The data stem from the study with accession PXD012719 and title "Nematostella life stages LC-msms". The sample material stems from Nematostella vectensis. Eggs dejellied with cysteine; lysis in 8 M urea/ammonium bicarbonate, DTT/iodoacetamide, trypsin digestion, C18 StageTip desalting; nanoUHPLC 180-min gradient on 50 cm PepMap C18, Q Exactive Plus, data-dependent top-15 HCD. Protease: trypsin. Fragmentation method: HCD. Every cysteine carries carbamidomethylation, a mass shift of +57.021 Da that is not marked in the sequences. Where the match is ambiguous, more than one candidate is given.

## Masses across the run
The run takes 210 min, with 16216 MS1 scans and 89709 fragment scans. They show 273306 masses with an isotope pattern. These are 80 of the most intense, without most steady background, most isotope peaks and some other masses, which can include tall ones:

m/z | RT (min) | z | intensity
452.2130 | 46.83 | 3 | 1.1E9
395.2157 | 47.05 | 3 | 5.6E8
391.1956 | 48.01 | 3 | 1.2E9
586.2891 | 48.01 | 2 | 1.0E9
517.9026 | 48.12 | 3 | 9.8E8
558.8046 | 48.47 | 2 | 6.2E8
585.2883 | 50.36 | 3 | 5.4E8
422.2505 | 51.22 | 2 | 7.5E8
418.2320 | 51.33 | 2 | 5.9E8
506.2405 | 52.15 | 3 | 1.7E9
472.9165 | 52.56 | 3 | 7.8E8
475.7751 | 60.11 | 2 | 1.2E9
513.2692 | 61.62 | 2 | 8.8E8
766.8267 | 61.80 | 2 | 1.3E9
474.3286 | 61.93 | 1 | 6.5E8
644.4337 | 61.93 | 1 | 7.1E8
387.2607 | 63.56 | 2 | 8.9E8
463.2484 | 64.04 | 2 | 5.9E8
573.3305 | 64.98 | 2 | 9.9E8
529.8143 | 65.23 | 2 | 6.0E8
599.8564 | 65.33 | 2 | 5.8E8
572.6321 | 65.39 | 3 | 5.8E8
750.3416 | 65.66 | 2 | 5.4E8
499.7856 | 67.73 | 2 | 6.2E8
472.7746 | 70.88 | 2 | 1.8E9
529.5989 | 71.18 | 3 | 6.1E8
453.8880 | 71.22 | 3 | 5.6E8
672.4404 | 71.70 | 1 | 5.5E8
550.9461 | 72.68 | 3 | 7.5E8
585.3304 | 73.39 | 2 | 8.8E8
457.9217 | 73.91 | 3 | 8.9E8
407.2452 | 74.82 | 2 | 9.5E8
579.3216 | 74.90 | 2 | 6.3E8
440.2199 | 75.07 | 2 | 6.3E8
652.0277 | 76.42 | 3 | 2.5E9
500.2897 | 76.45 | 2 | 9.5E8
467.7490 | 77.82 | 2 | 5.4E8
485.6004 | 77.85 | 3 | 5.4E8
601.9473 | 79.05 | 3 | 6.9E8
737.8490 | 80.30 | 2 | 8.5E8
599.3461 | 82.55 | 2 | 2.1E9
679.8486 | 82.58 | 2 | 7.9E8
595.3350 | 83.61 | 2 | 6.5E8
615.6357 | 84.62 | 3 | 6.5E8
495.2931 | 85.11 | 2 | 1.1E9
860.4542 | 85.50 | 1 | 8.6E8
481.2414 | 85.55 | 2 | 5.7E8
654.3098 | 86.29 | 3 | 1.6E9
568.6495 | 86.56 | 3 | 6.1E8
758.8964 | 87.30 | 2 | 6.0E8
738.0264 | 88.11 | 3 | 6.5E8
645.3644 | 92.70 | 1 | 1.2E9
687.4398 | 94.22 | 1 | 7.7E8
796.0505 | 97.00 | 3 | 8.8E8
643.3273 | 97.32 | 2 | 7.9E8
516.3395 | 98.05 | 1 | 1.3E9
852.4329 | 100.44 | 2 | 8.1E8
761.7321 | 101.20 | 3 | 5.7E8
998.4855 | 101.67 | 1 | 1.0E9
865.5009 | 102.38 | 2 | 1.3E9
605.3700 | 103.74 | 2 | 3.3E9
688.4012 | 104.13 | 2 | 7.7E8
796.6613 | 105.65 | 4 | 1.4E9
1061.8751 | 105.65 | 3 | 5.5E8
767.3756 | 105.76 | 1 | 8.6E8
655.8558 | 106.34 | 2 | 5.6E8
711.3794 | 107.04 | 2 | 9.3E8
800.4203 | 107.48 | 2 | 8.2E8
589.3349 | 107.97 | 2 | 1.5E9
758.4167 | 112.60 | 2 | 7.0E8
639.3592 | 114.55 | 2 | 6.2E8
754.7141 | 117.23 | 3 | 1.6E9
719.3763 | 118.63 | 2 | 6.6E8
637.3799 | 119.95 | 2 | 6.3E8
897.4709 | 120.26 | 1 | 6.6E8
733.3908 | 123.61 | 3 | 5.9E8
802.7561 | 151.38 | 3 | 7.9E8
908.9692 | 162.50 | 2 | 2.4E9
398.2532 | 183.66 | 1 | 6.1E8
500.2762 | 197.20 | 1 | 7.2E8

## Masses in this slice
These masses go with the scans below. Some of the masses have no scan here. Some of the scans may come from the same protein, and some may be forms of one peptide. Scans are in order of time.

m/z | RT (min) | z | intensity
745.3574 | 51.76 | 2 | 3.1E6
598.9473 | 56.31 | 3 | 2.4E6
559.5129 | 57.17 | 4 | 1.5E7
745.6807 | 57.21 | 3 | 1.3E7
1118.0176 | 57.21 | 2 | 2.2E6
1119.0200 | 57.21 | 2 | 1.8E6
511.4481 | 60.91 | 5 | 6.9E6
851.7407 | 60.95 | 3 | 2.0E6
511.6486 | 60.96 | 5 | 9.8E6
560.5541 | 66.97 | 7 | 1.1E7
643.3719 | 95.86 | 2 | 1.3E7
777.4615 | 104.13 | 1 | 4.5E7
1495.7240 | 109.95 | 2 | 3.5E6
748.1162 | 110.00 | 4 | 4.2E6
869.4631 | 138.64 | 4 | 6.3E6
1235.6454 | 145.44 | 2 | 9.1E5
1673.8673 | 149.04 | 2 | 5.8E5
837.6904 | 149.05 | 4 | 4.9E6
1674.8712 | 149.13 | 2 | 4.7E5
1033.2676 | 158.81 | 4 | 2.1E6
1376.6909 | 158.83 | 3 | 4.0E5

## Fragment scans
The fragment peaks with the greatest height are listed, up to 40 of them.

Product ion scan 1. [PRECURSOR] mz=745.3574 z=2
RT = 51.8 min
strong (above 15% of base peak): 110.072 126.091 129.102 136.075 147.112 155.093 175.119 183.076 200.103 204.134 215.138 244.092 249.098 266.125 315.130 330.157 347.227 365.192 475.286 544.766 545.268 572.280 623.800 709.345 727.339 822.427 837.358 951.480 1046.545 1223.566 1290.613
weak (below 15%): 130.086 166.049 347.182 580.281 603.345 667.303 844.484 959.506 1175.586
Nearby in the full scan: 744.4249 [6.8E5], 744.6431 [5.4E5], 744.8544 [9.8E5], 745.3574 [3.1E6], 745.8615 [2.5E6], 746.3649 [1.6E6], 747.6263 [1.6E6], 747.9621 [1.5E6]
Explained peaks:
  129.102 y1-H2O
  130.086 y1-NH3
  147.112 y1
  183.076 b2-NH3
  200.103 b2
  315.130 b3
  347.227 y3
  475.286 y4
  603.345 y5
  844.484 y7
  959.506 y8
  1046.545 y9
  1175.586 y10
  1290.613 y11
Match: AQDESDLQQQSLK
Estimated confidence: firm, 99%

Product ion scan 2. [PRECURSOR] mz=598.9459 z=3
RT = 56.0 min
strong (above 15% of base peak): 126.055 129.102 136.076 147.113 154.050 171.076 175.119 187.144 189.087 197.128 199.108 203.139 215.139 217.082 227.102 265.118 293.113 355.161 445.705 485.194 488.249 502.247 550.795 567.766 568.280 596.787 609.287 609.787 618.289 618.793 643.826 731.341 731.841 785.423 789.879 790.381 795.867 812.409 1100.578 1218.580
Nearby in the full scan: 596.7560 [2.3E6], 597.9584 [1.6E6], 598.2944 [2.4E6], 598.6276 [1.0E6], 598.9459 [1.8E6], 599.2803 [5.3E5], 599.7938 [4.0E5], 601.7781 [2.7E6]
Explained peaks:
  129.102 y1-H2O
  136.076 Imm-Y
  147.113 y1
  189.087 a2
  217.082 b2
  550.795 y9^2
  643.826 y11^2
  789.879 y13^2
  790.381 y13^2 iso1
  1100.578 y9
Match: SEYEGEPEEEIVKEK
Estimated confidence: fair, 80%

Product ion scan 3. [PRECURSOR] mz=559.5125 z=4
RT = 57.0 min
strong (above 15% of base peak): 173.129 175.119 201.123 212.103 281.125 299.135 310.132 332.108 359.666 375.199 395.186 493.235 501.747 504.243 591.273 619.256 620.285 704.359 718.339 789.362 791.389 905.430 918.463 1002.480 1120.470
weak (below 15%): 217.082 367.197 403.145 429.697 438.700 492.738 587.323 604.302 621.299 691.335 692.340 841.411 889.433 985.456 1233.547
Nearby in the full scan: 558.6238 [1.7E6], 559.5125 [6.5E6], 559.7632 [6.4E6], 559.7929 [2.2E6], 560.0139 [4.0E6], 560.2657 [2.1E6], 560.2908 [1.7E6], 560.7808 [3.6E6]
Explained peaks:
  173.129 internal SL-CO
  175.119 y1
  201.123 internal SL
  212.103 internal PN
  217.082 internal SE
  281.125 internal PNS-H2O
  299.135 internal PNS
  310.132 b5^2
  332.108 internal SED
  359.666 b6^2
  375.199 y3
  395.186 b7^2
  403.145 internal ASED
  429.697 b8-H2O^2
  438.700 b8^2
  492.738 y9-H2O^2
  493.235 y9-NH3^2
  501.747 y9^2
  504.243 y4
  591.273 y5
  619.256 b5
  704.359 y6
  789.362 b7
  791.389 y7
  905.430 y8
  985.456 y9-NH3
  1002.480 y9
  1120.470 b10
  1233.547 b11
Match: HTHNEVASEDIPNSLSEAER
Estimated confidence: firm, 99%

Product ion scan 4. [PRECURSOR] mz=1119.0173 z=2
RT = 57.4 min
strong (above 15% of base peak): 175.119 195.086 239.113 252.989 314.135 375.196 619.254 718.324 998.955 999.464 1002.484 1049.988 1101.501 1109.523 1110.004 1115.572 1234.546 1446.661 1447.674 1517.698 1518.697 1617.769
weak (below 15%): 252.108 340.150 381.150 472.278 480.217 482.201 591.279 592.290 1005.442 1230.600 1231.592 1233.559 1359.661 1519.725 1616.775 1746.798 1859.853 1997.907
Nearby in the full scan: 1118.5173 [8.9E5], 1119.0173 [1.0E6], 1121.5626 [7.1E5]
Explained peaks:
  175.119 y1
  239.113 b2
  252.108 internal HN
  375.196 y3
  381.150 internal HNE
  480.217 internal HNEV
  482.201 internal THNE
  591.279 y5
  619.254 b5
  718.324 b6
  998.955 y18^2
  999.464 y18^2 iso1
  1002.484 y9
  1005.442 b9
  1109.523 parent-NH3^2
  1115.572 y10
  1230.600 y11
  1233.559 b11
  1359.661 y12
  1446.661 y13
  1447.674 y13 iso1
  1517.698 y14
  1518.697 y14 iso1
  1616.775 y15
  1617.769 y15 iso1
  1859.853 y17
Match: HTHNEVASEDIPNSLSEAER picked at isotope +2
Estimated confidence: firm, 99%

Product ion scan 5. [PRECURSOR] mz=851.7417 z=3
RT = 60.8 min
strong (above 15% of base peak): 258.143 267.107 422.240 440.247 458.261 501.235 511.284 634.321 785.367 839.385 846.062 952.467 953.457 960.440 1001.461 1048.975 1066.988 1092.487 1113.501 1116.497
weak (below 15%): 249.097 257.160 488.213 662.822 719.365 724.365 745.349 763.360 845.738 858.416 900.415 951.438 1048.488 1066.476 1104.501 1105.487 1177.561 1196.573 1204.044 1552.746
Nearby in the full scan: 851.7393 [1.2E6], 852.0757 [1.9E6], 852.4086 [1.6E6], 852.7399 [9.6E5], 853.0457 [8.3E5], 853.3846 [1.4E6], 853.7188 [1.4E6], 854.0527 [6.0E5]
Explained peaks:
  249.097 internal EH-H2O
  257.160 y2-H2O
  258.143 y2-NH3
  267.107 internal EH
  422.240 y3
  440.247 b4-H2O
  458.261 b4
  488.213 internal PDFQ
  501.235 y8^2
  634.321 y5
  662.822 b11^2
  719.365 b12^2
  724.365 b6
  745.349 y6-H2O
  763.360 y6
  839.385 b7
  845.738 parent-H2O^3
  846.062 parent-NH3^3
  900.415 y7
  951.438 b16-H2O^2
  952.467 b8
  960.440 b16^2
  1001.461 y8
  1048.488 y17^2
  1066.476 b18^2
  1104.501 y18-NH3^2
  1116.497 y9
  1204.044 b20^2
  1552.746 b13
Match: SLKEHEDIKDEIDTHEPDFQK
Estimated confidence: firm, 99%

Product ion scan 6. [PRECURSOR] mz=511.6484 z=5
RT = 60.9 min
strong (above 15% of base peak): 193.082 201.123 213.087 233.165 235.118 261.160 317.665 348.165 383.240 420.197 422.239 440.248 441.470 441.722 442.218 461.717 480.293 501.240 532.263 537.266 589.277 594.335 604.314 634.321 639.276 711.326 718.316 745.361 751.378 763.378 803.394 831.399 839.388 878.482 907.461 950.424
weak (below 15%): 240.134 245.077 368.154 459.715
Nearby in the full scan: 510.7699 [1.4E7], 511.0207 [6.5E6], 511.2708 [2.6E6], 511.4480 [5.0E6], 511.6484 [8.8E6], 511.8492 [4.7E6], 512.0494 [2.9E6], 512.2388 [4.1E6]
Explained peaks:
  201.123 b2
  317.665 y5^2
  368.154 internal THE
  420.197 b7^2
  422.239 y3
  440.248 b4-H2O
  442.218 b11^3
  501.240 y8^2
  537.266 y4
  634.321 y5
  711.326 b18^3
  839.388 b7
Match: SLKEHEDIKDEIDTHEPDFQK picked at isotope +1
Estimated confidence: good, 90%

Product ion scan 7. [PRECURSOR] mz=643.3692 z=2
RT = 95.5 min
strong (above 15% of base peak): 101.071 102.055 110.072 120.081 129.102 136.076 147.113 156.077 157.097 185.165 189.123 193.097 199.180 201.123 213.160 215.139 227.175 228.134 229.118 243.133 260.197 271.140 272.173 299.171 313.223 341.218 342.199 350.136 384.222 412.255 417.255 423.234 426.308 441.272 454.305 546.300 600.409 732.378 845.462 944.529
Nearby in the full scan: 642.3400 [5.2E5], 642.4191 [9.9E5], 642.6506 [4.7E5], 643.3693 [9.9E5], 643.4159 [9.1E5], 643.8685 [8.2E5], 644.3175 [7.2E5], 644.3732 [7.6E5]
Explained peaks:
  102.055 Imm-E
  129.102 y1-H2O
  147.113 y1
  201.123 a2
  229.118 b2
  342.199 b3
  417.255 y3
  423.234 y6^2
  441.272 b4
  546.300 y4
  732.378 y5
  845.462 y6
  944.529 y7
Match: DLLVLWENRK
Estimated confidence: firm, 99%

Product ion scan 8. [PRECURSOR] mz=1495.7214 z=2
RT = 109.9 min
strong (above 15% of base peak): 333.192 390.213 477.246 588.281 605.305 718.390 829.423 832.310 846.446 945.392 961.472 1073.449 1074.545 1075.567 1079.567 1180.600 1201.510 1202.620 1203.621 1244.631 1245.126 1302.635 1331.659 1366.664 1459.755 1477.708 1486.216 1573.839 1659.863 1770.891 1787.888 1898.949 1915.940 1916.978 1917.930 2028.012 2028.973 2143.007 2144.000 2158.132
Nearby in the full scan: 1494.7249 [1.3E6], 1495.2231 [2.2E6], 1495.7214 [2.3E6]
Explained peaks:
  333.192 y2
  390.213 y3
  477.246 y4
  588.281 y5-NH3
  605.305 y5
  718.390 y6
  829.423 y7-NH3
  832.310 b7
  846.446 y7
  945.392 b8
  961.472 y8
  1073.449 b9
  1074.545 y9
  1079.567 y18^2
  1180.600 y20^2
  1201.510 b10
  1202.620 y10
  1203.621 y10 iso1
  1245.126 y21^2
  1302.635 y22^2
  1331.659 y11
  1366.664 y23^2
  1459.755 y12
  1486.216 parent-H2O^2
  1659.863 y14
  1770.891 y15-H2O
  1898.949 y16-H2O
  1916.978 y16
  2028.012 y17-NH3
  2028.973 b17
  2144.000 b18
  2158.132 y18
Match: WAQDESDLQQQ(deam)SLKEQLDQLQSGWK picked at isotope +1
Estimated confidence: tentative, 60%
Lower-ranked matches: WAQDESDLQQ(deam)QSLKEQLDQLQSGWK picked at isotope +1 (speculative, 20%); WAQDESDLQQQSLKEQLDQLQSGWK picked at isotope +2 (speculative, 10%)

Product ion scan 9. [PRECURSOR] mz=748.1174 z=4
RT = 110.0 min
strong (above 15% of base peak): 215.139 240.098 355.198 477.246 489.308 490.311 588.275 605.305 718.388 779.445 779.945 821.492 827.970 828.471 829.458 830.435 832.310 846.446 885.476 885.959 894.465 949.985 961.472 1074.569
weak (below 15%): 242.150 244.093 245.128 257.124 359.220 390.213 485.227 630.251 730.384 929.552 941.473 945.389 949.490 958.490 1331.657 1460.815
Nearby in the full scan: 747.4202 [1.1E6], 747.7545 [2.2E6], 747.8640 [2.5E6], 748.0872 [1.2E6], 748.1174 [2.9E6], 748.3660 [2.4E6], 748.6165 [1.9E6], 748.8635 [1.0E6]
Explained peaks:
  242.150 internal LQ
  244.093 internal QD
  257.124 internal QQ
  390.213 y3
  477.246 y4
  588.275 y5-NH3
  605.305 y5
  630.251 b5
  718.388 y6
  730.384 y12^2
  830.435 y14^2
  832.310 b7
  846.446 y7
  885.959 y15-NH3^2
  894.465 y15^2
  945.389 b8
  949.490 y16-H2O^2
  949.985 y16-NH3^2
  958.490 y16^2
  961.472 y8
  1331.657 y11
Match: WAQDESDLQQQSLKEQLDQLQSGWK picked at isotope +1
Estimated confidence: firm, 98%

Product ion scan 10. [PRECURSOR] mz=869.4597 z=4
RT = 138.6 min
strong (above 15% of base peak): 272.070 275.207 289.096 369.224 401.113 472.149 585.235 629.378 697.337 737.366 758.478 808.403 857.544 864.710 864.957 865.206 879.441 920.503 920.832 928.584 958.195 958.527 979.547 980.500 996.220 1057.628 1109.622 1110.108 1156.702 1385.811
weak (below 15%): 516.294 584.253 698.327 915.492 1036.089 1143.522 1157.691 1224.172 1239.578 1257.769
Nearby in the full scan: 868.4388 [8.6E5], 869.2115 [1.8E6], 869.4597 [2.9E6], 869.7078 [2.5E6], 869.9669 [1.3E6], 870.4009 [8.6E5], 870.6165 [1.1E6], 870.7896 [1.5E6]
Explained peaks:
  272.070 b2-NH3
  275.207 y2
  289.096 b2
  401.113 b3-NH3
  472.149 b4-NH3
  584.253 b5-H2O
  585.235 b5-NH3
  629.378 y11^2
  697.337 b6-H2O
  698.327 b6-NH3
  758.478 y6
  857.544 y7
  864.710 parent-H2O^4
  864.957 parent-NH3^4
  865.206 parent-NH3^4 iso1
  920.503 y25^3
  920.832 y25^3 iso1
  928.584 y8
  958.195 y26^3
  958.527 y26^3 iso1
  979.547 y18^2
  1036.089 y19^2
  1057.628 y9
  1109.622 y20^2
  1143.522 b10
  1156.702 y10
  1239.578 b11-NH3
  1385.811 y13
Match: QCEALLGQQDLFLSKEEVGATVEAVQELIKK picked at isotope +1
Estimated confidence: good, 95%

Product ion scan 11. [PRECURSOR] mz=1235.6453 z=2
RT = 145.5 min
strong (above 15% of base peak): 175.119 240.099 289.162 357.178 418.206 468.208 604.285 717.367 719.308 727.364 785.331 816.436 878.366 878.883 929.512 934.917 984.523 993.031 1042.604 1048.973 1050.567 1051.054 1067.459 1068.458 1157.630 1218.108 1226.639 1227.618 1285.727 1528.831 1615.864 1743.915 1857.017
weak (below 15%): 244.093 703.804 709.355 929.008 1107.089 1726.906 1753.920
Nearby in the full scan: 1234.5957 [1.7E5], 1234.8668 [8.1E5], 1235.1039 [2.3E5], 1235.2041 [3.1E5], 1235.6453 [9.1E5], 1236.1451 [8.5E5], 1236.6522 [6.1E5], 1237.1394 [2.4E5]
Explained peaks:
  175.119 y1
  240.099 b2-H2O
  244.093 internal DQ
  289.162 y2
  357.178 internal QLD
  418.206 y3
  468.208 b4-H2O
  604.285 y4
  709.355 b6-H2O
  717.367 y5
  727.364 b6
  816.436 y6
  929.008 y15^2
  929.512 y7
  984.523 y16-NH3^2
  993.031 y16^2
  1042.604 y8
  1107.089 y18^2
  1157.630 y9
  1226.639 parent-H2O^2
  1285.727 y10
  1528.831 y12
  1615.864 y13
  1726.906 y14-NH3
  1743.915 y14
  1753.920 b15
  1857.017 y15
Match: EQLDQLQSGWKDLLVLWENR
Estimated confidence: firm, 99%

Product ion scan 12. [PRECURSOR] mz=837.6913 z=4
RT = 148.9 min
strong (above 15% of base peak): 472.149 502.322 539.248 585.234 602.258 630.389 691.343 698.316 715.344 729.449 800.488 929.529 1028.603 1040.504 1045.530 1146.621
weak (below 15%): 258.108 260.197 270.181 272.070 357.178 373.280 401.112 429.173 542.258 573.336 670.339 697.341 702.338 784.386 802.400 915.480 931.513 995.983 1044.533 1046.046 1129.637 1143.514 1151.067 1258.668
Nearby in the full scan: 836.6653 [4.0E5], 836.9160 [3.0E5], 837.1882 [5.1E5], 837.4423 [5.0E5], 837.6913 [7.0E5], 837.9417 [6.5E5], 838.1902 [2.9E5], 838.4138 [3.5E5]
Explained peaks:
  258.108 internal QE
  260.197 y2
  272.070 b2-NH3
  357.178 internal QDL
  373.280 y3
  401.112 b3-NH3
  429.173 internal GQQD
  472.149 b4-NH3
  502.322 y4
  585.234 b5-NH3
  602.258 b5
  630.389 y5
  697.341 b6-H2O
  698.316 b6-NH3
  715.344 b6
  729.449 y6
  800.488 y7
  929.529 y8
  1028.603 y9
  1129.637 y10
  1143.514 b10
  1151.067 b21-NH3^2
Match: QCEALLGQQDLFLSKEEVGATVEAVQELIK picked at isotope +2
Estimated confidence: good, 90%

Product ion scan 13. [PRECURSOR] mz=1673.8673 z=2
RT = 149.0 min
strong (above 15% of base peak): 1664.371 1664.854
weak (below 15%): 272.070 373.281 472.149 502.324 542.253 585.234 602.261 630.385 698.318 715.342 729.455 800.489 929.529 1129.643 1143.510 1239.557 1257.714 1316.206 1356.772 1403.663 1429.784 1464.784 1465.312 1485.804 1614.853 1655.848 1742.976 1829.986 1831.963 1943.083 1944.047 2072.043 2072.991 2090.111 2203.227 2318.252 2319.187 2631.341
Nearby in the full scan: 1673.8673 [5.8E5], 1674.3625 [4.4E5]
Explained peaks:
  272.070 b2-NH3
  373.281 y3
  472.149 b4-NH3
  502.324 y4
  585.234 b5-NH3
  602.261 b5
  630.385 y5
  698.318 b6-NH3
  715.342 b6
  729.455 y6
  800.489 y7
  929.529 y8
  1129.643 y10
  1143.510 b10
  1239.557 b11-NH3
  1257.714 y12
  1316.206 y24^2
  1356.772 y13
  1403.663 b12
  1464.784 y27^2
  1485.804 y14
  1614.853 y15
  1664.371 parent-H2O^2
  1664.854 parent-NH3^2
  1742.976 y16
  1829.986 y17
  1943.083 y18
  2090.111 y19
  2203.227 y20
  2318.252 y21
  2631.341 y24
Match: QCEALLGQQDLFLSKEEVGATVEAVQELIK picked at isotope +1
Estimated confidence: firm, 99%

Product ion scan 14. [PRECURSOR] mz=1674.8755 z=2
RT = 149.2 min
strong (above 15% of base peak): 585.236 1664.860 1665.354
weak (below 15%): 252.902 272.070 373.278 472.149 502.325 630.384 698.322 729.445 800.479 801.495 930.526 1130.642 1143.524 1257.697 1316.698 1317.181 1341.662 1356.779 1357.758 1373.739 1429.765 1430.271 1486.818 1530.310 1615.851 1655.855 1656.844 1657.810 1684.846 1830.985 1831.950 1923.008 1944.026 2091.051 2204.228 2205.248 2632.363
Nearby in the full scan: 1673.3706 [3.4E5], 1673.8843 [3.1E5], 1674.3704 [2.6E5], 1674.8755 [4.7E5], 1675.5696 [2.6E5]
Explained peaks:
  272.070 b2-NH3
  373.278 y3
  472.149 b4-NH3
  502.325 y4
  585.236 b5-NH3
  698.322 b6-NH3
  930.526 y8
  1130.642 y10
  1143.524 b10
  1316.698 y24^2
  1357.758 y13
  1429.765 y26^2
  1430.271 y26^2 iso1
  1486.818 y14
  1615.851 y15
  1664.860 parent-H2O^2
  1665.354 parent-NH3^2
  1830.985 y17
  1944.026 y18
  2204.228 y20
  2205.248 y20 iso1
  2632.363 y24
Match: QCEALLGQQDLFLSKEEVGATVEAVQ(deam)ELIK picked at isotope +2
Estimated confidence: fair, 65%
Lower-ranked matches: QCEALLGQQDLFLSKEEVGATVEAVQELIK picked at isotope +3 (speculative, 10%); QCEALLGQQ(deam)DLFLSKEEVGATVEAVQELIK picked at isotope +2 (speculative, 5%); QCEALLGQ(deam)QDLFLSKEEVGATVEAVQELIK picked at isotope +2 (speculative, 5%)

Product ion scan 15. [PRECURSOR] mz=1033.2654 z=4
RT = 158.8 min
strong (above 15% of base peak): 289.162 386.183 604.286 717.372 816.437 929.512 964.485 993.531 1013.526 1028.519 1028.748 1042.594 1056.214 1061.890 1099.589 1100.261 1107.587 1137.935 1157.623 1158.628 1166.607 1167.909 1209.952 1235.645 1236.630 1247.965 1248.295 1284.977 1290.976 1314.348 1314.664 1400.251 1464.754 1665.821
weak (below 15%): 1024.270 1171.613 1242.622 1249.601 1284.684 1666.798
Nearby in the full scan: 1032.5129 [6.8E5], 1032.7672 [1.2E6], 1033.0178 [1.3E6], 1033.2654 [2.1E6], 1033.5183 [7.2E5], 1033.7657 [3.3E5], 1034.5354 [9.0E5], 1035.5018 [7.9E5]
Explained peaks:
  289.162 y2
  386.183 b3
  604.286 y4
  717.372 y5
  816.437 y6
  929.512 y7
  993.531 y16^2
  1028.519 parent-NH3^4
  1042.594 y8
  1061.890 y26^3
  1099.589 y27^3
  1107.587 y18^2
  1137.935 y28^3
  1157.623 y9
  1158.628 y9 iso1
  1171.613 y19^2
  1209.952 y30^3
  1248.295 y31^3
  1290.976 y32^3
  1314.664 y33^3
  1400.251 y23^2
Match: WAQDESDLQQQSLKEQLDQ(deam)LQSGWKDLLVLWENR picked at isotope +2
Estimated confidence: tentative, 45%
Lower-ranked matches: WAQDESDLQQQSLKEQLDQLQ(deam)SGWKDLLVLWENR picked at isotope +2 (tentative, 45%)

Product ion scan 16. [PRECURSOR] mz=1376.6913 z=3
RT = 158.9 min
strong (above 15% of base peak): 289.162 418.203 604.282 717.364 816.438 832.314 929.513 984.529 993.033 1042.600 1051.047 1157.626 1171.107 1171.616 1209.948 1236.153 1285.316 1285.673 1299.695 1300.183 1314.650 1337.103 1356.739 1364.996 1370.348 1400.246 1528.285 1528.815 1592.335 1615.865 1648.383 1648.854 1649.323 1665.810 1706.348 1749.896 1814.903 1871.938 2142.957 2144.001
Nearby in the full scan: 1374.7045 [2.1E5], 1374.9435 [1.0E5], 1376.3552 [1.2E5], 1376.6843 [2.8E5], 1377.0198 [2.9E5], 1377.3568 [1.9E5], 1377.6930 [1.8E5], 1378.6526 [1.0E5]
Relative to scan 11, this peptide measures about 1657.78 Da heavier. Shared peaks include that scan's y5, y6, y7, y8, y9, y12, y13 and y16^2.
Explained peaks:
  289.162 y2
  418.203 y3
  604.282 y4
  717.364 y5
  816.438 y6
  832.314 b7
  929.513 y7
  984.529 y16-NH3^2
  993.033 y16^2
  1042.600 y8
  1157.626 y9
  1171.616 y19^2
  1236.153 y20^2
  1300.183 y21^2
  1314.650 y33^3
  1356.739 y22^2
  1400.246 y23^2
  1528.285 y25^2
  1528.815 y12
  1592.335 y26^2
  1615.865 y13
  1648.854 y27^2
  1706.348 b29^2
  1749.896 y29^2
  1871.938 y31^2
  2144.001 b18
Match: WAQDESDLQQQSLKEQ(deam)LDQLQSGWKDLLVLWENR
Estimated confidence: tentative, 55%
Lower-ranked matches: WAQDESDLQQQSLKEQLDQ(deam)LQSGWKDLLVLWENR (speculative, 10%); WAQDESDLQQQSLKEQLDQLQ(deam)SGWKDLLVLWENR (speculative, 10%); WAQDESDLQQ(deam)QSLKEQLDQLQSGWKDLLVLWENR (speculative, 5%)

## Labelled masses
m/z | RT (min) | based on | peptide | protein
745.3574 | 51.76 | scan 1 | AQDESDLQQQSLK | Spectrin beta chain (A7S1C0)
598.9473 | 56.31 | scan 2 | SEYEGEPEEEIVKEK (uncertain) | Spectrin beta chain (A7S1C0), if the peptide is right
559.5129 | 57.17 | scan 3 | HTHNEVASEDIPNSLSEAER | Spectrin beta chain (A7S1C0)
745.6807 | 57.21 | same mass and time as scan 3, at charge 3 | HTHNEVASEDIPNSLSEAER | Spectrin beta chain (A7S1C0)
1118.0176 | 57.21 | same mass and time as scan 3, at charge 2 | HTHNEVASEDIPNSLSEAER | Spectrin beta chain (A7S1C0)
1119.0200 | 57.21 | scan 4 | HTHNEVASEDIPNSLSEAER picked at isotope +2 | Spectrin beta chain (A7S1C0)
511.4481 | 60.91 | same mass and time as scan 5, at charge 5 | SLKEHEDIKDEIDTHEPDFQK | Spectrin beta chain (A7S1C0)
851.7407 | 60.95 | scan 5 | SLKEHEDIKDEIDTHEPDFQK | Spectrin beta chain (A7S1C0)
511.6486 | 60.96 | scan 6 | SLKEHEDIKDEIDTHEPDFQK picked at isotope +1 | Spectrin beta chain (A7S1C0)
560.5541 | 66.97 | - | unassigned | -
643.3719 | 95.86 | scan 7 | DLLVLWENRK | Spectrin beta chain (A7S1C0)
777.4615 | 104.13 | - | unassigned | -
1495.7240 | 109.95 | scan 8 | WAQDESDLQQQ(deam)SLKEQLDQLQSGWK picked at isotope +1 (uncertain) | Spectrin beta chain (A7S1C0)
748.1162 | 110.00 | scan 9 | WAQDESDLQQQSLKEQLDQLQSGWK picked at isotope +1 | Spectrin beta chain (A7S1C0)
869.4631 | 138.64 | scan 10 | QCEALLGQQDLFLSKEEVGATVEAVQELIKK picked at isotope +1 | Spectrin beta chain (A7S1C0)
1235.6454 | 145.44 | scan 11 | EQLDQLQSGWKDLLVLWENR | Spectrin beta chain (A7S1C0)
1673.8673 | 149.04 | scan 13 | QCEALLGQQDLFLSKEEVGATVEAVQELIK picked at isotope +1 | Spectrin beta chain (A7S1C0)
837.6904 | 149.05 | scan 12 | QCEALLGQQDLFLSKEEVGATVEAVQELIK picked at isotope +2 | Spectrin beta chain (A7S1C0)
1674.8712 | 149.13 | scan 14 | QCEALLGQQDLFLSKEEVGATVEAVQ(deam)ELIK picked at isotope +2 (uncertain) | Spectrin beta chain (A7S1C0)
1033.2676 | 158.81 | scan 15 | WAQDESDLQQQSLKEQLDQ(deam)LQSGWKDLLVLWENR picked at isotope +2 (uncertain) | Spectrin beta chain (A7S1C0)
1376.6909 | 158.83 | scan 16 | WAQDESDLQQQSLKEQ(deam)LDQLQSGWKDLLVLWENR (uncertain) | Spectrin beta chain (A7S1C0), if the peptide is right

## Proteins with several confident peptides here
- Scans 1, 3, 4, 5, 6, 7, 8, 9, 10, 11, 12, 13, 14 and 15: 9 peptides of Spectrin beta chain (NEMVEDRAFT_v1g165235, A7S1C0). These scans cover residues 1060-1100, 1108-1142 and 1160-1190 of its 2297 residues. Scans 2 and 16 may belong here too.